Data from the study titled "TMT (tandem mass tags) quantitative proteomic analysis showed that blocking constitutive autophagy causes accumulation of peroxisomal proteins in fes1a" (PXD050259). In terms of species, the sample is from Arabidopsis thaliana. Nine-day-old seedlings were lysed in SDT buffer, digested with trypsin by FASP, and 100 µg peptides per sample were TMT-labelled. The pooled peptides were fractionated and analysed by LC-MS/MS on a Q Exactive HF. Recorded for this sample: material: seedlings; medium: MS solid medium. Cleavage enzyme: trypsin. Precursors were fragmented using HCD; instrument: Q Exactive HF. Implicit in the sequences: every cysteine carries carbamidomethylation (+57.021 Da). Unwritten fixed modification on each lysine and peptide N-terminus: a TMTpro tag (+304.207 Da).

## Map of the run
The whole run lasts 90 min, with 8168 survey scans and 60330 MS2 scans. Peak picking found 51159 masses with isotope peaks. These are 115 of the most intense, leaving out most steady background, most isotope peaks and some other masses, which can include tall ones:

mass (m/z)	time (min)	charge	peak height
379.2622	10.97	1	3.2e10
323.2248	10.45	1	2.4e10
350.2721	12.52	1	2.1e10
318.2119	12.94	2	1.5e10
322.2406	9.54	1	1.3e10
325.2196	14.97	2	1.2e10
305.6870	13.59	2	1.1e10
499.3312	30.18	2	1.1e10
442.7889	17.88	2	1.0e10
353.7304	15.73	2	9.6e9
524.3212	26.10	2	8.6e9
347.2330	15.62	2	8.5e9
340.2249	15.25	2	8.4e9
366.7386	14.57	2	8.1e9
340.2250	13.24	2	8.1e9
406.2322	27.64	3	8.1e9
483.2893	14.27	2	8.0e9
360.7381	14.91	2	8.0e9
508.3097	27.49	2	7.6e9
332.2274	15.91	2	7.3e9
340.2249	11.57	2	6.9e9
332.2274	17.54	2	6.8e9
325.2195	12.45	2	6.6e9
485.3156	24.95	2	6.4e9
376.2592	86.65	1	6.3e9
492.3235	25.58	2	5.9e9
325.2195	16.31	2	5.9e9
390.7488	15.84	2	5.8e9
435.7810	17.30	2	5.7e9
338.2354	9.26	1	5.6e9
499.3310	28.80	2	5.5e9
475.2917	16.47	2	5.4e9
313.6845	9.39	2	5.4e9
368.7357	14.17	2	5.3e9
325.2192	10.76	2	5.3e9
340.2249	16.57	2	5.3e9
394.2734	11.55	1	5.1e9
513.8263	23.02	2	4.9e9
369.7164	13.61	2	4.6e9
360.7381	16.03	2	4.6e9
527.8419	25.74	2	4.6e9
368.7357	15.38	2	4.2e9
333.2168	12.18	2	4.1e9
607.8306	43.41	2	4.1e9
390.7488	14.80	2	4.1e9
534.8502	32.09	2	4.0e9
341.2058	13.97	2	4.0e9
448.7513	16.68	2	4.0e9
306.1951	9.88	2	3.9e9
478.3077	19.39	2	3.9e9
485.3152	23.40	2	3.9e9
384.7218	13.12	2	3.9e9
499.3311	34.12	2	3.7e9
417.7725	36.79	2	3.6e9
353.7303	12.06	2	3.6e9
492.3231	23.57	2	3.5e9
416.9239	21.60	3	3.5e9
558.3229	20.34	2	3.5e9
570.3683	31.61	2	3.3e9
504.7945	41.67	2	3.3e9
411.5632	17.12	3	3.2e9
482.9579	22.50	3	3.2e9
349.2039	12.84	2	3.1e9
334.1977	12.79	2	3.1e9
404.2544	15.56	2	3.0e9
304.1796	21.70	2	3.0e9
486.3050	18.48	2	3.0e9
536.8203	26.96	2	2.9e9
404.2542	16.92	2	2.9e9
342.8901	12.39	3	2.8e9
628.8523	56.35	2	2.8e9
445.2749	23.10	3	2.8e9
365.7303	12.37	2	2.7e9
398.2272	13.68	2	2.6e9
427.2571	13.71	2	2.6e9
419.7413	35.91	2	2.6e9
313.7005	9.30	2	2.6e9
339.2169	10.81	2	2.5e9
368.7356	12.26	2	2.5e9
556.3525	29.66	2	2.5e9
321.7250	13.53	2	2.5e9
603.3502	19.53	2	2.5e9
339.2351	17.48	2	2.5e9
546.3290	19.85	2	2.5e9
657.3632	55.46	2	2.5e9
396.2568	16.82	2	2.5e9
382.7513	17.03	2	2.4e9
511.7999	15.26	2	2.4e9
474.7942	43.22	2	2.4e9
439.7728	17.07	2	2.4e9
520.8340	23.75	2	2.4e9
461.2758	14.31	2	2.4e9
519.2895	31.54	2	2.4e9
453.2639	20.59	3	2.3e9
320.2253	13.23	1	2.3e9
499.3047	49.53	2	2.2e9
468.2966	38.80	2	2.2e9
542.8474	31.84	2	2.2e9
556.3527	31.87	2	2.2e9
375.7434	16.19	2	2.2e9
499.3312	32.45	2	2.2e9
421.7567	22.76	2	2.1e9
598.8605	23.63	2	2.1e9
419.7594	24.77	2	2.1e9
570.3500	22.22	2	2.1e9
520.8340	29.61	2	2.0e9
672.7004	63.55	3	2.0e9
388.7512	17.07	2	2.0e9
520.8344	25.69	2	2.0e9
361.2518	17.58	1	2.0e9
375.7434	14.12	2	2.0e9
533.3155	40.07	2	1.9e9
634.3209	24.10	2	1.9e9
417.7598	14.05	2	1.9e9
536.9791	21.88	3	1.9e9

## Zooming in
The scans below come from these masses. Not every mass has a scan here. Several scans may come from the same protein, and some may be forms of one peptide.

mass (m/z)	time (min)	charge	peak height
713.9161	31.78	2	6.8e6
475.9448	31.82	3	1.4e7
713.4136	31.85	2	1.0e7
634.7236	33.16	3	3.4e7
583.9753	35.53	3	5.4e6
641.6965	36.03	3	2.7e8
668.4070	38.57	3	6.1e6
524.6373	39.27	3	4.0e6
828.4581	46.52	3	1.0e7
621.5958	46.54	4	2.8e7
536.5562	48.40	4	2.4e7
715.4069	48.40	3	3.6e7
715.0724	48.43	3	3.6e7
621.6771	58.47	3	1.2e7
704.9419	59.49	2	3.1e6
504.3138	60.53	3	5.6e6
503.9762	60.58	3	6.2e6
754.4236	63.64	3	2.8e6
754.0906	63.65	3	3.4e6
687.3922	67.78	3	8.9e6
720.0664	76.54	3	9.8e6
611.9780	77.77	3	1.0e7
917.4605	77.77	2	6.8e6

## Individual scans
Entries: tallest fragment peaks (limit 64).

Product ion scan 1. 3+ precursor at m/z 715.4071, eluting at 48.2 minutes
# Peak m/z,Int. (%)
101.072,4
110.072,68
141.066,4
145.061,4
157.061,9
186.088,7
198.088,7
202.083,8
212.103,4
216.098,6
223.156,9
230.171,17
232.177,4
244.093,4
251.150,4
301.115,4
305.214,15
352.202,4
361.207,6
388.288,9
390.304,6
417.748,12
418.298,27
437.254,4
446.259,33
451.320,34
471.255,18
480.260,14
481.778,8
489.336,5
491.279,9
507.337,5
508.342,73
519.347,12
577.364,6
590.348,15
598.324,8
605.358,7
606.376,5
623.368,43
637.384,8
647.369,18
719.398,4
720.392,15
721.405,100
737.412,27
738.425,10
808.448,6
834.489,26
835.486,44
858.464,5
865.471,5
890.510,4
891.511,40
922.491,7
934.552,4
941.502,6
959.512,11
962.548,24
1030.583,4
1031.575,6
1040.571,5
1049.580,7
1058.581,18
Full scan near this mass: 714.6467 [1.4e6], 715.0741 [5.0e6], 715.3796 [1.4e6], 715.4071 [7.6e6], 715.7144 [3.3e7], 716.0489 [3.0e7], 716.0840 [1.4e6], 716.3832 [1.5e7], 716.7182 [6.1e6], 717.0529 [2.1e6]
Peptide candidates:
1. GEVGPNTVHIPTGEK via the M+1 peak - 0.95
Assignments: 110.072 = immonium H, 305.214 = tag ion, 361.207 = y4-NH3++, 451.320 = y1+, 491.279 = b2+, 590.348 = b3+, 598.324 = b9++, 637.384 = y3+, 647.369 = b4+, 721.405 = y4-NH3+, 738.425 = y4+, 835.486 = y5+, 858.464 = b6+, 941.502 = b7-H2O+, 959.512 = b7+, 1030.583 = a8+, 1040.571 = b8-H2O+, 1058.581 = b8+

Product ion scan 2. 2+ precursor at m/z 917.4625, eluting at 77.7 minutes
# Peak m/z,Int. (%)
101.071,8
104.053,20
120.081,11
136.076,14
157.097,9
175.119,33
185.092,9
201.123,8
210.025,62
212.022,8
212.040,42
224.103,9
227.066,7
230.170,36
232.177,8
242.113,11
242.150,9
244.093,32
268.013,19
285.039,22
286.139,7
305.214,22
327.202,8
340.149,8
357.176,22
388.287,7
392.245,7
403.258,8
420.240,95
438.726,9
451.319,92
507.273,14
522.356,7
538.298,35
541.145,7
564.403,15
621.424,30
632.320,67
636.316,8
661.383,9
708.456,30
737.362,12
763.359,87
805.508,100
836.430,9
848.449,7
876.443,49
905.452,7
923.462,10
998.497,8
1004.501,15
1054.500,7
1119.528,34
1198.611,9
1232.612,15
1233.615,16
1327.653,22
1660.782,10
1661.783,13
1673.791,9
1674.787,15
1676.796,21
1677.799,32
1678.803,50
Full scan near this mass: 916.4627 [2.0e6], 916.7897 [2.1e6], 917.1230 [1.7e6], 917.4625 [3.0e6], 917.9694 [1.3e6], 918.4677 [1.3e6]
Peptide candidates:
1. SDETVSMIESYLR - 0.90
Assignments: 104.053 = immonium M, 136.076 = immonium Y, 175.119 = y1+, 305.214 = tag ion, 392.245 = b1+, 507.273 = b2+, 538.298 = y4+, 636.316 = b3+, 737.362 = b4+, 836.430 = b5+, 905.452 = b6-H2O+, 923.462 = b6+, 998.497 = y8+, 1054.500 = b7+, 1198.611 = y10+, 1327.653 = y11+

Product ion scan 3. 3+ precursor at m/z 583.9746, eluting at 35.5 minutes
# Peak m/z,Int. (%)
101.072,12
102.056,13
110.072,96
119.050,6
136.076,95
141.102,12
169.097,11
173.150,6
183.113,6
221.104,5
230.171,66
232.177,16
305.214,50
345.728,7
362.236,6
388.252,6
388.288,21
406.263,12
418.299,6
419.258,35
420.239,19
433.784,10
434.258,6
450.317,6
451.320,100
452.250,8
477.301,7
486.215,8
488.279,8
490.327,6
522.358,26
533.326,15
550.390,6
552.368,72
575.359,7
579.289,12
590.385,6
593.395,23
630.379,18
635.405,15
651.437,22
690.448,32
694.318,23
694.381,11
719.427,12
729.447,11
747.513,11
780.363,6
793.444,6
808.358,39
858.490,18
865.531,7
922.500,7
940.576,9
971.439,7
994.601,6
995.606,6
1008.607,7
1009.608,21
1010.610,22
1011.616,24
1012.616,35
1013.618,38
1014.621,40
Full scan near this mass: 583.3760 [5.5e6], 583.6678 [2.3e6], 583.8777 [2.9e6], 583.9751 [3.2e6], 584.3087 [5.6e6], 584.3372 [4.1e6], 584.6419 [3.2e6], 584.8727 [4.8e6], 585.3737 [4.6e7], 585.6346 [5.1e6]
Peptide candidates:
1. NCDNYQVTK - 0.99
Assignments: 101.072 = immonium Q, 136.076 = immonium Y, 305.214 = tag ion, 419.258 = b1+, 451.320 = y1+, 552.368 = y2+, 579.289 = b2+, 651.437 = y3+, 694.318 = b3+, 780.363 = a4+, 808.358 = b4+
Looks chimeric with: M[Oxidation]LEVEHPAAK, charge 3, m/z 583.67; its peaks: 522.358 = y2+, 593.395 = y3+, 690.448 = y4+, 694.381 = b3+, 793.444 = b4+

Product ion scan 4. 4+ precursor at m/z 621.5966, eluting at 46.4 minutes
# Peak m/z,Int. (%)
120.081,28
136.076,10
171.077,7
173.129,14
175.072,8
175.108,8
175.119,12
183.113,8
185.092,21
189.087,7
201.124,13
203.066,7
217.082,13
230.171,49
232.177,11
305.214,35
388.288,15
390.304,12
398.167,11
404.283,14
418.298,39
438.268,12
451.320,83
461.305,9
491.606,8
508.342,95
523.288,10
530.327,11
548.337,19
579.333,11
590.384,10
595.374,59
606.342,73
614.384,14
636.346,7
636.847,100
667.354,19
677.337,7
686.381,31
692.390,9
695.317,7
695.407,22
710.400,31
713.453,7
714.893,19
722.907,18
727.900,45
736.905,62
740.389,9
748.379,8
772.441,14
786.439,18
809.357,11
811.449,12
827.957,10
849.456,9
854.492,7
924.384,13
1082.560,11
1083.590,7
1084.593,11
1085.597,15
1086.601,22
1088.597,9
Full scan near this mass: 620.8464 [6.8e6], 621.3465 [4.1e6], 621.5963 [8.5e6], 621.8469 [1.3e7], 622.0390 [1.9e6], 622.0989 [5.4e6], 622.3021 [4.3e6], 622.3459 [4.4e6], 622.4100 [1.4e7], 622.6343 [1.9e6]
Peptide candidates:
1. VSDIRPGQDVTVTTDSGK - 0.99
Assignments: 173.129 = internal-VT-CO, 175.072 = internal-SD-CO, 183.113 = internal-VT-H2O, 189.087 = internal-TD-CO, 201.124 = internal-VT, 203.066 = internal-SD, 217.082 = internal-TD, 305.214 = tag ion, 398.167 = internal-PGQD, 404.283 = b1+, 438.268 = b5++, 451.320 = y1+, 508.342 = y2+, 579.333 = b8++, 595.374 = y3+, 606.342 = b3+, 636.847 = b9++, 686.381 = b10++, 692.390 = y4-H2O+, 710.400 = y4+, 736.905 = b11++, 786.439 = b12++, 811.449 = y5+, 827.957 = b13-H2O++
Looks chimeric with: GVSFM[Oxidation]VDNCSTTAR, charge 3, m/z 622.30; its peaks: 175.119 = y1+, 461.305 = b2+, 548.337 = b3+, 695.317 = y6+, 695.407 = b4+, 809.357 = y7+, 924.384 = y8+

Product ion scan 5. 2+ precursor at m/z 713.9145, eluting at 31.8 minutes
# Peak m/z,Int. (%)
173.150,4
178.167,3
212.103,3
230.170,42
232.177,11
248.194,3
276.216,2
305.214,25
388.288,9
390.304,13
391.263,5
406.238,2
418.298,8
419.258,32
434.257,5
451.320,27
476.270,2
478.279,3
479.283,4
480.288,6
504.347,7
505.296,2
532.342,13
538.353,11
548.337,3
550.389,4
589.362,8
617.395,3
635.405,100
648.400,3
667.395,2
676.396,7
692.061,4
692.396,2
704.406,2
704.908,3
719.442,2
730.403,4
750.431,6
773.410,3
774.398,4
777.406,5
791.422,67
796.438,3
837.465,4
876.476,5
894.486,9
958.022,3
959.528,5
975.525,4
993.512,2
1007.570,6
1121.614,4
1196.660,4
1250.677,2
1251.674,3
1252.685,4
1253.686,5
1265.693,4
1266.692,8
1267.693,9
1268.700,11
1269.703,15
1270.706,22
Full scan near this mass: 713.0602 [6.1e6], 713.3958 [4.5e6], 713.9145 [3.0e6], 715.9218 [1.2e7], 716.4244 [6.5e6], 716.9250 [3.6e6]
Peptide candidates:
1. NLGSDPSK via the M+1 peak - 0.99
Assignments: 305.214 = tag ion, 391.263 = a1+, 419.258 = b1+, 451.320 = y1+, 504.347 = a2+, 532.342 = b2+, 538.353 = y2+, 589.362 = b3+, 617.395 = y3-H2O+, 635.405 = y3+, 648.400 = a4+, 676.396 = b4+, 704.406 = prec-H2O++, 704.908 = prec-H2O++ M+1, 750.431 = y4+, 773.410 = b5-H2O+, 774.398 = b5-NH3+, 791.422 = b5+, 837.465 = y5+, 876.476 = y6-H2O+, 894.486 = y6+, 1007.570 = y7+

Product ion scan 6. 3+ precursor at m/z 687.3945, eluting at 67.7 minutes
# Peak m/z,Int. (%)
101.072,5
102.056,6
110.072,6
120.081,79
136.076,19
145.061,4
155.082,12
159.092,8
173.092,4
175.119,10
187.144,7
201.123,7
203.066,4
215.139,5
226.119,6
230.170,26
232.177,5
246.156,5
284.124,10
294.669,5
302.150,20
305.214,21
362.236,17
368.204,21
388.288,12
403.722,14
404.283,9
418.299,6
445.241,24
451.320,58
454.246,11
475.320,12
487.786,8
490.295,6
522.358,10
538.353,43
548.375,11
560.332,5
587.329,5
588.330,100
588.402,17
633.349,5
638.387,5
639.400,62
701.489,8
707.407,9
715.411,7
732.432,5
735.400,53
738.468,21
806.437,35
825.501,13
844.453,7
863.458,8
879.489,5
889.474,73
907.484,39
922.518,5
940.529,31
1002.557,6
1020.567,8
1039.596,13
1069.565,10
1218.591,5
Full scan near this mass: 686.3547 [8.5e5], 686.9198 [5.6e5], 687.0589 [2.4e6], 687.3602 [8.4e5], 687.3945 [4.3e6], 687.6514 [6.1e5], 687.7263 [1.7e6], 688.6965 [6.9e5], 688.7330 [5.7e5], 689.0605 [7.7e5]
Peptide candidates:
1. GPEFATIVN[Deamidated]SVTSK via the M+1 peak - 0.90
Assignments: 102.056 = immonium E, 120.081 = immonium F, 155.082 = internal-AT-H2O, 173.092 = internal-AT, 187.144 = internal-TI-CO, 201.123 = internal-VT, 203.066 = internal-N[Deamidated]S, 215.139 = internal-TI, 305.214 = tag ion, 362.236 = b1+, 451.320 = y1+, 538.353 = y2+, 560.332 = a3+, 588.330 = b3+, 639.400 = y3+, 707.407 = a4+, 735.400 = b4+, 738.468 = y4+, 806.437 = b5+, 825.501 = y5+, 879.489 = a6+, 889.474 = b6-H2O+, 907.484 = b6+, 922.518 = y6-H2O+, 940.529 = y6+, 1002.557 = b7-H2O+, 1020.567 = b7+, 1039.596 = y7+

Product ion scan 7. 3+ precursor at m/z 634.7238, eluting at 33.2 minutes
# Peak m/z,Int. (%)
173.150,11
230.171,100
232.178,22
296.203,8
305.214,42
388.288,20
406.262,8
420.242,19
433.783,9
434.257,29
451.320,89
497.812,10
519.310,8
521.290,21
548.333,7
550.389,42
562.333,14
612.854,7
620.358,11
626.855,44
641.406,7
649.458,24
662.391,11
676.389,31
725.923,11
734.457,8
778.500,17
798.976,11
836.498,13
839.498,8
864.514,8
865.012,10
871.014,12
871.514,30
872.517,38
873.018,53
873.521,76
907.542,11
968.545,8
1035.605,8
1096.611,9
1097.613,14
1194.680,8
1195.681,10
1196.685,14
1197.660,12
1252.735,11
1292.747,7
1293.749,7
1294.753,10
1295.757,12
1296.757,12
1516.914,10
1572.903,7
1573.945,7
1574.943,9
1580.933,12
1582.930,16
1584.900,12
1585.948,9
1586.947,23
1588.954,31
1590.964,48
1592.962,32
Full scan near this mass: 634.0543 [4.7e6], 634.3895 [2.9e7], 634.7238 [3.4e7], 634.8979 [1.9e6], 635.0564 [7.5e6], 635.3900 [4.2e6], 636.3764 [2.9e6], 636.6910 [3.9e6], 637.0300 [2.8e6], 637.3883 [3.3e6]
Peptide candidates:
1. EKQEEVVK via the M+1 peak - 0.99
Assignments: 305.214 = tag ion, 406.262 = a1+, 433.783 = b2++, 434.257 = b1+, 451.320 = y1+, 497.812 = b3++, 550.389 = y2+, 562.333 = b4++, 626.855 = b5++, 649.458 = y3+, 676.389 = b6++, 725.923 = b7++, 734.457 = y7++, 778.500 = y4+, 907.542 = y5+, 1035.605 = y6+

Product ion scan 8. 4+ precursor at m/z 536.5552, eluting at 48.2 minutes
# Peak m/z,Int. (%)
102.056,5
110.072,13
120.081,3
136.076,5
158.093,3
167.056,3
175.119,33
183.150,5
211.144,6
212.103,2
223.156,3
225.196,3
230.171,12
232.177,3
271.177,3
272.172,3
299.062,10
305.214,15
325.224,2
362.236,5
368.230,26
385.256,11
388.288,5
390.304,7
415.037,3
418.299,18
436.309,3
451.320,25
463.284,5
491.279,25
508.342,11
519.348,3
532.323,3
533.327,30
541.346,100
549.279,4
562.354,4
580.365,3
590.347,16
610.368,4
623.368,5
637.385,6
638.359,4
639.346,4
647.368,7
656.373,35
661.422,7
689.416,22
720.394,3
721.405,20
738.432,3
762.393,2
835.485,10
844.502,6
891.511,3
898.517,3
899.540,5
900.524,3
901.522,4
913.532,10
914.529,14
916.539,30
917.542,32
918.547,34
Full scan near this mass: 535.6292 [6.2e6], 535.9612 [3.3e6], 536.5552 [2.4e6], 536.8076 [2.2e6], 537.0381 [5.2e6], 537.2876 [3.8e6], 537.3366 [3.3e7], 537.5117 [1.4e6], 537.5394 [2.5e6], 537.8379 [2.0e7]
Peptide candidates:
1. GEVGPNTVHIPTGEK - 0.99
Assignments: 102.056 = immonium E, 110.072 = immonium H, 305.214 = tag ion, 362.236 = b1+, 451.320 = y1+, 463.284 = a2+, 491.279 = b2+, 562.354 = a3+, 580.365 = y2+, 590.347 = b3+, 637.385 = y3+, 647.368 = b4+, 721.405 = y4-NH3+, 738.432 = y4+, 835.485 = y5+

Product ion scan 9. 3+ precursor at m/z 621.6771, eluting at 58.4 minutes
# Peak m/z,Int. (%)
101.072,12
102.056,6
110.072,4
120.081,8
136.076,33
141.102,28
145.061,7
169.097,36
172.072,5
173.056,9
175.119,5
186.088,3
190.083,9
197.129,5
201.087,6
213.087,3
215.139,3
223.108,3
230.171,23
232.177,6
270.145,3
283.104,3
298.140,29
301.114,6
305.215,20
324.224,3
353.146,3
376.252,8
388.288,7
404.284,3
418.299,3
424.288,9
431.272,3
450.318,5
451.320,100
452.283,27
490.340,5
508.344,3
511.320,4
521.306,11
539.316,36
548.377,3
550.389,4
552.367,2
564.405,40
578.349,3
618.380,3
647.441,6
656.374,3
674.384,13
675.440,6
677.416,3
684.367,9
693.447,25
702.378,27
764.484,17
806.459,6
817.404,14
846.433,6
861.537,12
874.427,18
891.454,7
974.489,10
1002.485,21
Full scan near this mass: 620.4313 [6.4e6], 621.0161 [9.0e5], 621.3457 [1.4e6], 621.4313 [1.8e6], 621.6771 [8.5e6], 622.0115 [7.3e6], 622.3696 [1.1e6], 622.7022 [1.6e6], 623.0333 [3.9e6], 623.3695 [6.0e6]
Peptide candidates:
1. FSYN[Deamidated]GQPAEIK - 0.99
Assignments: 101.072 = immonium Q, 102.056 = immonium E, 120.081 = immonium F, 136.076 = immonium Y, 141.102 = internal-PA-CO, 145.061 = internal-N[Deamidated]G-CO, 169.097 = internal-PA, 173.056 = internal-N[Deamidated]G, 186.088 = internal-GQ, 201.087 = internal-AE, 298.140 = internal-PAE, 301.114 = internal-N[Deamidated]GQ, 305.215 = tag ion, 424.288 = a1+, 431.272 = y5++, 451.320 = y1+, 452.283 = b1+, 511.320 = a2+, 521.306 = b2-H2O+, 539.316 = b2+, 564.405 = y2+, 674.384 = a3+, 675.440 = y3-H2O+, 684.367 = b3-H2O+, 693.447 = y3+, 702.378 = b3+, 764.484 = y4+, 817.404 = b4+, 846.433 = a5+, 861.537 = y5+, 874.427 = b5+, 974.489 = a6+, 1002.485 = b6+

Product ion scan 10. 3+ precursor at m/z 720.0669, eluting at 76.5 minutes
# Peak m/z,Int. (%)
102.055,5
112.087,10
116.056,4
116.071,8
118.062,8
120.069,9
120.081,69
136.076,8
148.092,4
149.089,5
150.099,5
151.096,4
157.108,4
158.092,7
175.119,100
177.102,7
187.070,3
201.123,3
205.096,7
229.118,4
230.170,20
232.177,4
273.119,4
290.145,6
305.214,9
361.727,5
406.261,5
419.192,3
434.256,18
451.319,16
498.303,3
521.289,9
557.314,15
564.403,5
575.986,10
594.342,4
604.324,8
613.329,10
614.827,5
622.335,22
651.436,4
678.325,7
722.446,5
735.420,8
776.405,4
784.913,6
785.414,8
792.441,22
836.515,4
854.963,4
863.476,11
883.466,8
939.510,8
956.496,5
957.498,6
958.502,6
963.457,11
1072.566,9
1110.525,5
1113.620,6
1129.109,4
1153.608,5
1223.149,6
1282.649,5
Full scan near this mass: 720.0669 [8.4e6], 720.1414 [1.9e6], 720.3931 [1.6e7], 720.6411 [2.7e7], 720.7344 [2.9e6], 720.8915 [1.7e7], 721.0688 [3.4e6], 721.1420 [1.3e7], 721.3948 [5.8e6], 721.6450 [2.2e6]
Peptide candidates:
1. EEDIDGFLVGGASLK - 0.90
Assignments: 102.055 = immonium E, 120.081 = immonium F, 273.119 = internal-GGAS, 305.214 = tag ion, 406.261 = a1+, 434.256 = b1+, 451.319 = y1+, 564.403 = y2+, 651.436 = y3+, 678.325 = b3+, 836.515 = y6+, 963.457 = b6+, 1110.525 = b7+
Looks chimeric with: ESTLGFVDLLRDDYVEKDR, charge 4, m/z 720.39; its peaks: 175.119 = y1+, 290.145 = y2+, 521.289 = b2+, 622.335 = b3+, 722.446 = y3+, 735.420 = b4+, 792.441 = b5+, 939.510 = b6+, 1113.620 = y6+, 1153.608 = b8+

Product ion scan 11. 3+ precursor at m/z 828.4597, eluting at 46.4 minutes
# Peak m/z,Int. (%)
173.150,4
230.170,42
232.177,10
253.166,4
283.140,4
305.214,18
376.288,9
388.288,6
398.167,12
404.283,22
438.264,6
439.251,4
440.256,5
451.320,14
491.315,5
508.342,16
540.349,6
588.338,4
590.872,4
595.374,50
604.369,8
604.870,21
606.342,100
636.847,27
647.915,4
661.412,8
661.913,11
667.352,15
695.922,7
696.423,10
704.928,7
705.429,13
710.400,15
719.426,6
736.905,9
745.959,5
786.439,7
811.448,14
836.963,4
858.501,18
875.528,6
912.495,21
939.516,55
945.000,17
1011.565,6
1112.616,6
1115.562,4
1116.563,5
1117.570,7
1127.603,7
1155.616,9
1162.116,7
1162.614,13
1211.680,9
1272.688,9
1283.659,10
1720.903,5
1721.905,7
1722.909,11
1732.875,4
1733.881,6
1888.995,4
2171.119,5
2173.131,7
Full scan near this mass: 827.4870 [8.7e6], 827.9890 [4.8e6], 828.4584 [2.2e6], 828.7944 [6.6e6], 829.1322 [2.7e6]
Same neutral mass as scan 4, in a different charge state and at about the same time. The peaks in common include scan 4's b9++, b11++, b12++, y1+, y2+, y3+, y4+ and y5+.
Peptide candidates:
1. VSDIRPGQDVTVTTDSGK - 0.99
Assignments: 283.140 = internal-PGQ, 305.214 = tag ion, 376.288 = a1+, 398.167 = internal-PGQD, 404.283 = b1+, 438.264 = b5++, 451.320 = y1+, 491.315 = b2+, 508.342 = y2+, 595.374 = y3+, 606.342 = b3+, 636.847 = b9++, 710.400 = y4+, 719.426 = b4+, 736.905 = b11++, 786.439 = b12++, 811.448 = y5+, 836.963 = b13++, 858.501 = b5-NH3+, 875.528 = b5+, 912.495 = y6+, 939.516 = y15++, 945.000 = b15++, 1011.565 = y7+, 1112.616 = y8+, 1211.680 = y9+, 1272.688 = b9+, 1888.995 = b15+

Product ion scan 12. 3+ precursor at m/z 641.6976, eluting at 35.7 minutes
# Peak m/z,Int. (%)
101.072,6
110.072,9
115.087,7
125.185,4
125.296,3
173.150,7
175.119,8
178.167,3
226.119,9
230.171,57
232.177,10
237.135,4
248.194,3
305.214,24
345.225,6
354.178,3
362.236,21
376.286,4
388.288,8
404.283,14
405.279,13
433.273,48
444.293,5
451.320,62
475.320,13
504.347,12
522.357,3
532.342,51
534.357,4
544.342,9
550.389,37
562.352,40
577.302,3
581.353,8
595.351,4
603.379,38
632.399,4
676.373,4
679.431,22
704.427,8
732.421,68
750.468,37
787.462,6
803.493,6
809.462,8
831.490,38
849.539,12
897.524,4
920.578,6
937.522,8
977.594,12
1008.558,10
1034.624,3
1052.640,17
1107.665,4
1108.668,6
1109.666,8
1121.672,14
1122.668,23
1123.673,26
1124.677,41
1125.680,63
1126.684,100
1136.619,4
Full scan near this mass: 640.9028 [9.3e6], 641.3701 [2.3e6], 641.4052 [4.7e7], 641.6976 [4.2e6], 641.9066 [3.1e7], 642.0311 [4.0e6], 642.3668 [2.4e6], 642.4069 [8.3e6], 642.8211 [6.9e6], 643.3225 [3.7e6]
Peptide candidates:
1. VASPQQAQEVHVAVR - 0.90
Assignments: 101.072 = immonium Q, 110.072 = immonium H, 175.119 = y1+, 305.214 = tag ion, 345.225 = y3+, 376.286 = a1+, 404.283 = b1+, 444.293 = y4+, 475.320 = b2+, 534.357 = a3+, 544.342 = b3-H2O+, 562.352 = b3+, 581.353 = y5+, 787.462 = b5+, 809.462 = y7+, 937.522 = y8+, 1008.558 = y9+, 1136.619 = y10+
Looks chimeric with: GAVAEVK, charge 2, m/z 641.41; its peaks: 433.273 = b2+, 451.320 = y1+, 532.342 = b3+, 550.389 = y2+, 603.379 = b4+, 679.431 = y3+, 732.421 = b5+, 750.468 = y4+, 831.490 = b6+, 849.539 = y5+, 920.578 = y6+

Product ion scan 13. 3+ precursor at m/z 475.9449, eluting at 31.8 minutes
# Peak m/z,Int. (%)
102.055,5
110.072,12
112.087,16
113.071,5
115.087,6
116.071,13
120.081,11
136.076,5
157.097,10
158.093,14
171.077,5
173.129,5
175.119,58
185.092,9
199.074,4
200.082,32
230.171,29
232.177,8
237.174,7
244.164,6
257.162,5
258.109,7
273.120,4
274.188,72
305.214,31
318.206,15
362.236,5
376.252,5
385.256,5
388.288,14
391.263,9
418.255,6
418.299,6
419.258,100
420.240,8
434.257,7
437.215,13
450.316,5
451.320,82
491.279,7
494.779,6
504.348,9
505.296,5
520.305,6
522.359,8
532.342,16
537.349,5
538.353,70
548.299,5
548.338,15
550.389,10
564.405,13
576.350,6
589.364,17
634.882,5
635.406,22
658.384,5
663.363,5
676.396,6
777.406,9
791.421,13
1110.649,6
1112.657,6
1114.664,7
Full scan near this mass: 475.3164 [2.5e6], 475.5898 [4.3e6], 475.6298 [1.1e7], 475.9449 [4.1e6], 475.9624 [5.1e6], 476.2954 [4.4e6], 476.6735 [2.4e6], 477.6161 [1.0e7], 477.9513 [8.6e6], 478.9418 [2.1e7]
Peptide candidates:
1. NLGSDPSK - 0.99
Assignments: 305.214 = tag ion, 318.206 = y3++, 391.263 = a1+, 419.258 = b1+, 451.320 = y1+, 504.348 = a2+, 532.342 = b2+, 538.353 = y2+, 589.364 = b3+, 635.406 = y3+, 658.384 = b4-H2O+, 676.396 = b4+, 791.421 = b5+

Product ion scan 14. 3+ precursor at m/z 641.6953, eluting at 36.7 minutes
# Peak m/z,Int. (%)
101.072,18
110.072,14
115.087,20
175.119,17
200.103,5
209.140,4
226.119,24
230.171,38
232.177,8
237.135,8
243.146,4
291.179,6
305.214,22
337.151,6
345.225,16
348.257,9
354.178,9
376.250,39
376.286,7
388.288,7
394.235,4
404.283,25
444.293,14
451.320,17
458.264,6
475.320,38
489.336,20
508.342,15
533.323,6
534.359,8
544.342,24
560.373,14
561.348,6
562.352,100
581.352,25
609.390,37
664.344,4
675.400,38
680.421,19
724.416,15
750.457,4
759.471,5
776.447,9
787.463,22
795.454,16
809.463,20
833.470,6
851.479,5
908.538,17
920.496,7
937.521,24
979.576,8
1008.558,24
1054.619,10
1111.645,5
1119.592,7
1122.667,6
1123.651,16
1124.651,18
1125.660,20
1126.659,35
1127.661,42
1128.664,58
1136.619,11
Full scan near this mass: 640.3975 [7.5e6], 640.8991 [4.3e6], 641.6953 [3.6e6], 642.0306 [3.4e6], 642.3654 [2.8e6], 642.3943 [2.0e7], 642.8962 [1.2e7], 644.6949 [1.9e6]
The same precursor as scan 12. The peaks in common include that scan's y1+, y3+, y4+, y5+, y7+, y8+, y9+ and y10+.
Peptide candidates:
1. VASPQQAQEVHVAVR - 0.99
Assignments: 101.072 = immonium Q, 110.072 = immonium H, 175.119 = y1+, 291.179 = y5++, 305.214 = tag ion, 345.225 = y3+, 354.178 = internal-PQQ, 376.286 = a1+, 404.283 = b1+, 444.293 = y4+, 475.320 = b2+, 534.359 = a3+, 544.342 = b3-H2O+, 562.352 = b3+, 581.352 = y5+, 680.421 = y6+, 759.471 = a5+, 787.463 = b5+, 809.463 = y7+, 920.496 = y8-NH3+, 937.521 = y8+, 1008.558 = y9+, 1119.592 = y10-NH3+, 1136.619 = y10+

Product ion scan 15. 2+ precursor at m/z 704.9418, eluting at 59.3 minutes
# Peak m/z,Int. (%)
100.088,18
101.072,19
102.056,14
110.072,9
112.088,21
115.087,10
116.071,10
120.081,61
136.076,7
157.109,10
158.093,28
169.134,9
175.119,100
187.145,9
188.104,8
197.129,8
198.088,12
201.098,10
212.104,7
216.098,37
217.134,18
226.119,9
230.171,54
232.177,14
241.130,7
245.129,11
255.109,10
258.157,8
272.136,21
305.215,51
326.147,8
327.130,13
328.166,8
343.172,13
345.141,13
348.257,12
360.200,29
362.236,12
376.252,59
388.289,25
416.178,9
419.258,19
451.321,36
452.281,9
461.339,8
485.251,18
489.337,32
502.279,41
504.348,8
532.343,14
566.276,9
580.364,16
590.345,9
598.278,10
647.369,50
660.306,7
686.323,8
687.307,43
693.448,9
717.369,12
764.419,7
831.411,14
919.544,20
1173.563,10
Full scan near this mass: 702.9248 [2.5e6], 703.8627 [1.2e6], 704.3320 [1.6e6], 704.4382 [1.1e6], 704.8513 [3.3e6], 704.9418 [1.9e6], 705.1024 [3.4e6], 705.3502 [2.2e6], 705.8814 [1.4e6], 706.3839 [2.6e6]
Peptide candidates: unassigned

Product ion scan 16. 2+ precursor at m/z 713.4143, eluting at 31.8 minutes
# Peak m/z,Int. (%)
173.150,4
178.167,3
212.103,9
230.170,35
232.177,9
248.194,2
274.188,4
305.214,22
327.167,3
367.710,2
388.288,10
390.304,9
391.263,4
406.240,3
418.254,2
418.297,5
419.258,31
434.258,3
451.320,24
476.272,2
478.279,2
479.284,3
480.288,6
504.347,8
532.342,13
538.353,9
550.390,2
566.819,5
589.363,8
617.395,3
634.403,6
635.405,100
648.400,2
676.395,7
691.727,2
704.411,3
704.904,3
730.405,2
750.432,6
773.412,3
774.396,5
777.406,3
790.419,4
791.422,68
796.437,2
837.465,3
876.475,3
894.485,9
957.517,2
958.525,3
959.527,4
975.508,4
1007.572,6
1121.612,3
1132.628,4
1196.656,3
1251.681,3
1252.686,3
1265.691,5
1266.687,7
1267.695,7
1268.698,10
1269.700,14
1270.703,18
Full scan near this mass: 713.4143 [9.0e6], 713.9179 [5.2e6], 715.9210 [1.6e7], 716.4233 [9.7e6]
Same neutral mass as scan 13, at another charge and at about the same time. Shared peaks include that scan's b1+, b2+, b3+, b4+, b5+, y1+, y2+ and y3+.
Peptide candidates:
1. NLGSDPSK - 0.99
Assignments: 305.214 = tag ion, 391.263 = a1+, 419.258 = b1+, 451.320 = y1+, 504.347 = a2+, 532.342 = b2+, 538.353 = y2+, 589.363 = b3+, 617.395 = y3-H2O+, 635.405 = y3+, 648.400 = a4+, 676.395 = b4+, 704.411 = prec-H2O++, 704.904 = prec-NH3++, 750.432 = y4+, 773.412 = b5-H2O+, 774.396 = b5-NH3+, 791.422 = b5+, 837.465 = y5+, 876.475 = y6-H2O+, 894.485 = y6+, 975.508 = b7+, 1007.572 = y7+

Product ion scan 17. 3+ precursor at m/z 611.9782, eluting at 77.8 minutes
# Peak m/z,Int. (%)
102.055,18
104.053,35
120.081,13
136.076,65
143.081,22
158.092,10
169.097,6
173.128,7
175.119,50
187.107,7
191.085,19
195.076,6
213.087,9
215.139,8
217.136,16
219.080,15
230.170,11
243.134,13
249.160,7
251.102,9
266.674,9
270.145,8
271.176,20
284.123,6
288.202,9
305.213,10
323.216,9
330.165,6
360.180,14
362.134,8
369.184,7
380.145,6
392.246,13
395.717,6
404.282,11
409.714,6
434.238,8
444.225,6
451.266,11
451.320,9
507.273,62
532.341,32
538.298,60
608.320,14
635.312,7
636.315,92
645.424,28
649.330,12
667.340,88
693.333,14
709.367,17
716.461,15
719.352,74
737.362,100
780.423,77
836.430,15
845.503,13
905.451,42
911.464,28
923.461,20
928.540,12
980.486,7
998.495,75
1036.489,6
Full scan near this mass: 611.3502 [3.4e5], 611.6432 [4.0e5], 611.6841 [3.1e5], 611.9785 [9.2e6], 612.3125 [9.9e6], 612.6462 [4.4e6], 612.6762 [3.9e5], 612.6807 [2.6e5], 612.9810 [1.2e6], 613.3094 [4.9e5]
Same neutral mass as scan 2, at another charge and at about the same time. The peaks in common include scan 2's b2+, b3+, b4+, b5+, b6+, y1+, y4+ and y8+.
Peptide candidates:
1. SDETVSMIESYLR - 0.99
Assignments: 102.055 = immonium E, 104.053 = immonium M, 136.076 = immonium Y, 158.092 = y1-NH3+, 169.097 = internal-VS-H2O, 175.119 = y1+, 187.107 = internal-VS, 191.085 = internal-SM-CO, 215.139 = internal-IE-CO, 219.080 = internal-SM, 243.134 = internal-IE, 251.102 = internal-SY, 271.176 = y2-NH3+, 288.202 = y2+, 305.213 = tag ion, 330.165 = internal-ETV, 362.134 = internal-ESY-H2O, 380.145 = internal-ESY, 392.246 = b1+, 434.238 = y3-NH3+, 451.266 = y3+, 507.273 = b2+, 538.298 = y4+, 608.320 = a3+, 636.315 = b3+, 649.330 = y5-H2O+, 667.340 = y5+, 709.367 = a4+, 719.352 = b4-H2O+, 737.362 = b4+, 780.423 = y6+, 836.430 = b5+, 905.451 = b6-H2O+, 911.464 = y7+, 923.461 = b6+, 980.486 = y8-H2O+, 998.495 = y8+, 1036.489 = b7-H2O+

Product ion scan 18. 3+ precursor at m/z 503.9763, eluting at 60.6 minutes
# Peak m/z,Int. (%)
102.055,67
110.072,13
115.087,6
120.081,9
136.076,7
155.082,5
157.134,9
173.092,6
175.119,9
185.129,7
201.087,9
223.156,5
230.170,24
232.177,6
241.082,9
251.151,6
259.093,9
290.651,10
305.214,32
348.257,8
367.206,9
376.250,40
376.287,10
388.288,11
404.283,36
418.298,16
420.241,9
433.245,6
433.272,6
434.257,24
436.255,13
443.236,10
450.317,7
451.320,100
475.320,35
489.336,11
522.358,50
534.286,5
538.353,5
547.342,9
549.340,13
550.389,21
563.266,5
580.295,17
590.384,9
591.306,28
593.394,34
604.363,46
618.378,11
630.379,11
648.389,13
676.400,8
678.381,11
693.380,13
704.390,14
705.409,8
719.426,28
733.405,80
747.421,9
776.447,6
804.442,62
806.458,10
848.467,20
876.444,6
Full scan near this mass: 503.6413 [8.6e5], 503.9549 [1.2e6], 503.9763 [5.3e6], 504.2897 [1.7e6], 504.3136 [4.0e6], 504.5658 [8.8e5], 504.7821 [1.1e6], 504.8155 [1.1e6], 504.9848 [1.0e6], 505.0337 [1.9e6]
Peptide candidates:
1. AVEEALAAK - 0.99
Assignments: 102.055 = immonium E, 305.214 = tag ion, 348.257 = a1+, 376.250 = b1+, 451.320 = y1+, 475.320 = b2+, 522.358 = y2+, 593.394 = y3+, 604.363 = b3+, 705.409 = a4+, 733.405 = b4+, 776.447 = a5+, 804.442 = b5+

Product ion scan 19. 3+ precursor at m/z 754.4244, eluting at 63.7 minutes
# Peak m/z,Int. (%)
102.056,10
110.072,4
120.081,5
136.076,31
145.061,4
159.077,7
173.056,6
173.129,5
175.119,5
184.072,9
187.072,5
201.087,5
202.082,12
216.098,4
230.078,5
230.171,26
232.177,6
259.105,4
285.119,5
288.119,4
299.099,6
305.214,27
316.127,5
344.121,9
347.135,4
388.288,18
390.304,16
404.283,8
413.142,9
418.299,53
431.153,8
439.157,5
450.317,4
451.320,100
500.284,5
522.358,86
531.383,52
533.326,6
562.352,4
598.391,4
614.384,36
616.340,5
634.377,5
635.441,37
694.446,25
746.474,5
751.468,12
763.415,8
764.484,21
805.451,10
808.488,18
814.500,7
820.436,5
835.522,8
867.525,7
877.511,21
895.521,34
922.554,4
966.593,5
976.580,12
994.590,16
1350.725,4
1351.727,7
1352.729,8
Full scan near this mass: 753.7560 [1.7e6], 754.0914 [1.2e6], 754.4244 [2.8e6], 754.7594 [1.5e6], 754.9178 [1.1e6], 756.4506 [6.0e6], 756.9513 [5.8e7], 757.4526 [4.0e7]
Peptide candidates:
1. IIYGGSVN[Deamidated]GGNSAELAK via the M+2 peak - 0.65
2. IIYGGSVNGGN[Deamidated]SAELAK via the M+2 peak - 0.20
3. none of these - 0.15
Assignments for the first candidate: 102.056 = immonium E, 136.076 = immonium Y, 145.061 = internal-GS, 159.077 = internal-SA, 173.056 = internal-N[Deamidated]G, 184.072 = internal-NS-H2O, 201.087 = internal-AE, 202.082 = internal-NS, 230.078 = internal-N[Deamidated]GG, 259.105 = internal-GNS, 288.119 = internal-SAE, 305.214 = tag ion, 316.127 = internal-GGNS, 344.121 = internal-N[Deamidated]GGN, 390.304 = a1+, 418.299 = b1+, 451.320 = y1+, 522.358 = y2+, 531.383 = b2+, 635.441 = y3+, 694.446 = b3+, 746.474 = y4-H2O+, 751.468 = b4+, 764.484 = y4+, 808.488 = b5+, 835.522 = y5+, 867.525 = a6+, 877.511 = b6-H2O+, 895.521 = b6+, 922.554 = y6+, 966.593 = a7+, 976.580 = b7-H2O+, 994.590 = b7+

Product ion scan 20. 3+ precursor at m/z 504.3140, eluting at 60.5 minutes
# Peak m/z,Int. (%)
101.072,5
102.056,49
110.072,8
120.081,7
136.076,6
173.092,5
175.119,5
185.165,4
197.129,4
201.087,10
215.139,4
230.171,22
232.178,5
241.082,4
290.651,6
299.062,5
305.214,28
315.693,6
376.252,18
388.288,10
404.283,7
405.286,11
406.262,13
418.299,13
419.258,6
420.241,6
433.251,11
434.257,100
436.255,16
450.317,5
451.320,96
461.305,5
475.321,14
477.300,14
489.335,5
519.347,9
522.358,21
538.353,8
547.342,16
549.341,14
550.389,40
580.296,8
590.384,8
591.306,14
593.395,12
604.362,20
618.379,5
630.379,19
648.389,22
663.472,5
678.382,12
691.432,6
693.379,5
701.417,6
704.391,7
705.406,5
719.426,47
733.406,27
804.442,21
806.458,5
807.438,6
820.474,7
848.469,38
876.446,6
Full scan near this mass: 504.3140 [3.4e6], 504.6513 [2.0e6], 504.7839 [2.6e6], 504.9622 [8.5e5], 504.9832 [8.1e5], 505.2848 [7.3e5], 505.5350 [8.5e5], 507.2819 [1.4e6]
Peptide candidates:
1. AVEEALAAK via the M+1 peak - 0.99
Assignments: 102.056 = immonium E, 305.214 = tag ion, 376.252 = b1+, 451.320 = y1+, 475.321 = b2+, 522.358 = y2+, 593.395 = y3+, 604.362 = b3+, 705.406 = a4+, 733.406 = b4+, 804.442 = b5+
Looks chimeric with: ELTAEIVK, charge 3, m/z 504.32; its peaks: 547.342 = b2+, 550.389 = y2+, 648.389 = b3+, 663.472 = y3+, 719.426 = b4+, 848.469 = b5+

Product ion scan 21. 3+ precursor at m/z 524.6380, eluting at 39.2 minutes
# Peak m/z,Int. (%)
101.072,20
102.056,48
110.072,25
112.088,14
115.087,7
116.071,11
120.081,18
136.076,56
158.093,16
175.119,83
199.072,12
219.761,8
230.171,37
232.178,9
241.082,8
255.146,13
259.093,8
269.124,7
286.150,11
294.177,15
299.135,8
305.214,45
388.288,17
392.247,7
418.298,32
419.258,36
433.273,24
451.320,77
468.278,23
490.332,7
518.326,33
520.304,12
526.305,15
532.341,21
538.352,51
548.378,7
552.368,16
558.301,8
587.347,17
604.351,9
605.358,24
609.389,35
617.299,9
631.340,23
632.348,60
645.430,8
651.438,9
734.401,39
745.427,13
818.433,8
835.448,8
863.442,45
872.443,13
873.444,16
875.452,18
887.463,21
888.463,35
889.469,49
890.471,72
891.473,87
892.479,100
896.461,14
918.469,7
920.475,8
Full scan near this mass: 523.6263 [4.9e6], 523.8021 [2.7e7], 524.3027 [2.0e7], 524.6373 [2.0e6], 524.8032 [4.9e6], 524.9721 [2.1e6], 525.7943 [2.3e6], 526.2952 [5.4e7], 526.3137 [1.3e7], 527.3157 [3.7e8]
Peptide candidates:
1. NVSEEVASK via the M+1 peak - 0.99
Assignments: 102.056 = immonium E, 305.214 = tag ion, 419.258 = b1+, 451.320 = y1+, 490.332 = a2+, 518.326 = b2+, 538.352 = y2+, 587.347 = b3-H2O+, 605.358 = b3+, 609.389 = y3+, 734.401 = b4+, 835.448 = a5+, 863.442 = b5+

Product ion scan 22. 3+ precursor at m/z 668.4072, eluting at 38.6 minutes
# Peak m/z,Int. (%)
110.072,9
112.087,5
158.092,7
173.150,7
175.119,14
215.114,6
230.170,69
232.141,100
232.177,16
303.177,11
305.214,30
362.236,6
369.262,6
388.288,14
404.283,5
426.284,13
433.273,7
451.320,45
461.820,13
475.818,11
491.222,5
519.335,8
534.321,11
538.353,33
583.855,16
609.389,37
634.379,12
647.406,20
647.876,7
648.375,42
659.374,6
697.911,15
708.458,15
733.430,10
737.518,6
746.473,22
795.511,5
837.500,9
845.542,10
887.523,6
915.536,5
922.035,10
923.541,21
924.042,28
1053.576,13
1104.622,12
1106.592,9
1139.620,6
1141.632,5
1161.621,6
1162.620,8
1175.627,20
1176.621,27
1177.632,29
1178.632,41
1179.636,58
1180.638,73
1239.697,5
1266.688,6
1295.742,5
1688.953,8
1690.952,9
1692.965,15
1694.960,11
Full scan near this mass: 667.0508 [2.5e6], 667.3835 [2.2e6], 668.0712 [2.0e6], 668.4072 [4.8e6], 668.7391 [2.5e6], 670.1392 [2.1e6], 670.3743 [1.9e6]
Peptide candidates:
1. KNVSEEVASK - 0.99
Assignments: 305.214 = tag ion, 369.262 = b1++, 426.284 = b2++, 451.320 = y1+, 475.818 = b3++, 519.335 = b4++, 538.353 = y2+, 583.855 = b5++, 609.389 = y3+, 648.375 = b6++, 697.911 = b7++, 708.458 = y4+, 733.430 = b8++, 737.518 = b1+, 837.500 = y5+, 1053.576 = y7+, 1266.688 = y9+, 1295.742 = b6+
Looks chimeric with: GATLVVSGDGR, charge 2, m/z 668.38; its peaks: 175.119 = y1+, 232.141 = y2+, 433.273 = b2+, 491.222 = y5+, 534.321 = b3+, 647.406 = b4+, 746.473 = b5+, 845.542 = b6+, 1104.622 = b9+

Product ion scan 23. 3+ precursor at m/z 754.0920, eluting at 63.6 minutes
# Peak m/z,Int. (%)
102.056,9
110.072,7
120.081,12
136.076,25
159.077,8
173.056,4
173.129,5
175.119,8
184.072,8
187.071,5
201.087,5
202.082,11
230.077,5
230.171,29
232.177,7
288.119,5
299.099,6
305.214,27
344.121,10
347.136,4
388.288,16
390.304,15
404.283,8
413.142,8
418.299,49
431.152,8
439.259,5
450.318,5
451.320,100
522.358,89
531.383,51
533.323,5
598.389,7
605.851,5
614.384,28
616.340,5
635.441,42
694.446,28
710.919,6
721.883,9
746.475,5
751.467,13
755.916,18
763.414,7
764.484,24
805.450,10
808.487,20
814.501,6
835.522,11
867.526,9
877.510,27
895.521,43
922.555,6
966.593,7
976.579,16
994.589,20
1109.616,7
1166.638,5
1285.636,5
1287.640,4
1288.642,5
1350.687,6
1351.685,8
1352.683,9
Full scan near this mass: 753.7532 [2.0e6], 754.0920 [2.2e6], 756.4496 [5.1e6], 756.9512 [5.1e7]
Peptide candidates:
1. IIYGGSVN[Deamidated]GGNSAELAK via the M+1 peak - 0.90
Assignments: 102.056 = immonium E, 136.076 = immonium Y, 159.077 = internal-SA, 173.056 = internal-N[Deamidated]G, 184.072 = internal-NS-H2O, 201.087 = internal-AE, 202.082 = internal-NS, 230.077 = internal-N[Deamidated]GG, 288.119 = internal-SAE, 305.214 = tag ion, 344.121 = internal-N[Deamidated]GGN, 390.304 = a1+, 418.299 = b1+, 451.320 = y1+, 522.358 = y2+, 531.383 = b2+, 635.441 = y3+, 694.446 = b3+, 746.475 = y4-H2O+, 751.467 = b4+, 764.484 = y4+, 808.487 = b5+, 835.522 = y5+, 867.526 = a6+, 877.510 = b6-H2O+, 895.521 = b6+, 922.555 = y6+, 966.593 = a7+, 976.579 = b7-H2O+, 994.589 = b7+, 1109.616 = b8+, 1166.638 = b9+

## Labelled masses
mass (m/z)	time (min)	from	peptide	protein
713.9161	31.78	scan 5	NLGSDPSK via the M+1 peak	ACO2
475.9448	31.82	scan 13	NLGSDPSK	ACO2
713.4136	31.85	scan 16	NLGSDPSK	ACO2
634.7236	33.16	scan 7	EKQEEVVK via the M+1 peak	ACO2
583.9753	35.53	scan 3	NCDNYQVTK	ACO2
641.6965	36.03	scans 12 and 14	VASPQQAQEVHVAVR	TIM
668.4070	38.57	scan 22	KNVSEEVASK	TIM
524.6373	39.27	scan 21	NVSEEVASK via the M+1 peak	TIM
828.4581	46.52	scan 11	VSDIRPGQDVTVTTDSGK	ACO2
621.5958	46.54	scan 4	VSDIRPGQDVTVTTDSGK	ACO2
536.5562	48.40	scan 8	GEVGPNTVHIPTGEK	ACO2
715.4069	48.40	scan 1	GEVGPNTVHIPTGEK via the M+1 peak	ACO2
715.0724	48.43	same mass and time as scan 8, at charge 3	GEVGPNTVHIPTGEK	ACO2
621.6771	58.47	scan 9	FSYN[Deamidated]GQPAEIK	ACO2
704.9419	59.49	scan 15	no label	-
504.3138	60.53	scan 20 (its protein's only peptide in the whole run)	AVEEALAAK via the M+1 peak	DDL (rests on one peptide)
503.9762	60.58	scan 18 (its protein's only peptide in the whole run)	AVEEALAAK	DDL (rests on one peptide)
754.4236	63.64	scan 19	IIYGGSVN[Deamidated]GGNSAELAK via the M+2 peak (uncertain)	TIM
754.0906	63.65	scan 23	IIYGGSVN[Deamidated]GGNSAELAK via the M+1 peak	TIM
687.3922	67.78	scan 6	GPEFATIVN[Deamidated]SVTSK via the M+1 peak	TIM
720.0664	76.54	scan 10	EEDIDGFLVGGASLK	TIM
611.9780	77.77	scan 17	SDETVSMIESYLR	ACO2
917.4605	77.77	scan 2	SDETVSMIESYLR	ACO2

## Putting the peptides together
- Scans 1, 2, 3, 4, 5, 7, 8, 9, 11, 13, 16 and 17: 7 peptides of Aconitate hydratase 2, mitochondrial (ACO2, Q94A28). These scans cover residues 150-158, 207-214, 427-439, 508-526, 837-851 and 945-962 of its 995 residues.
- Scans 6, 10, 12, 14, 19, 21, 22 and 23: 6 peptides of Triosephosphate isomerase, chloroplastic (TIM, Q9SKP6). These scans cover residues 235-249, 254-263 and 266-311 of its 315 residues.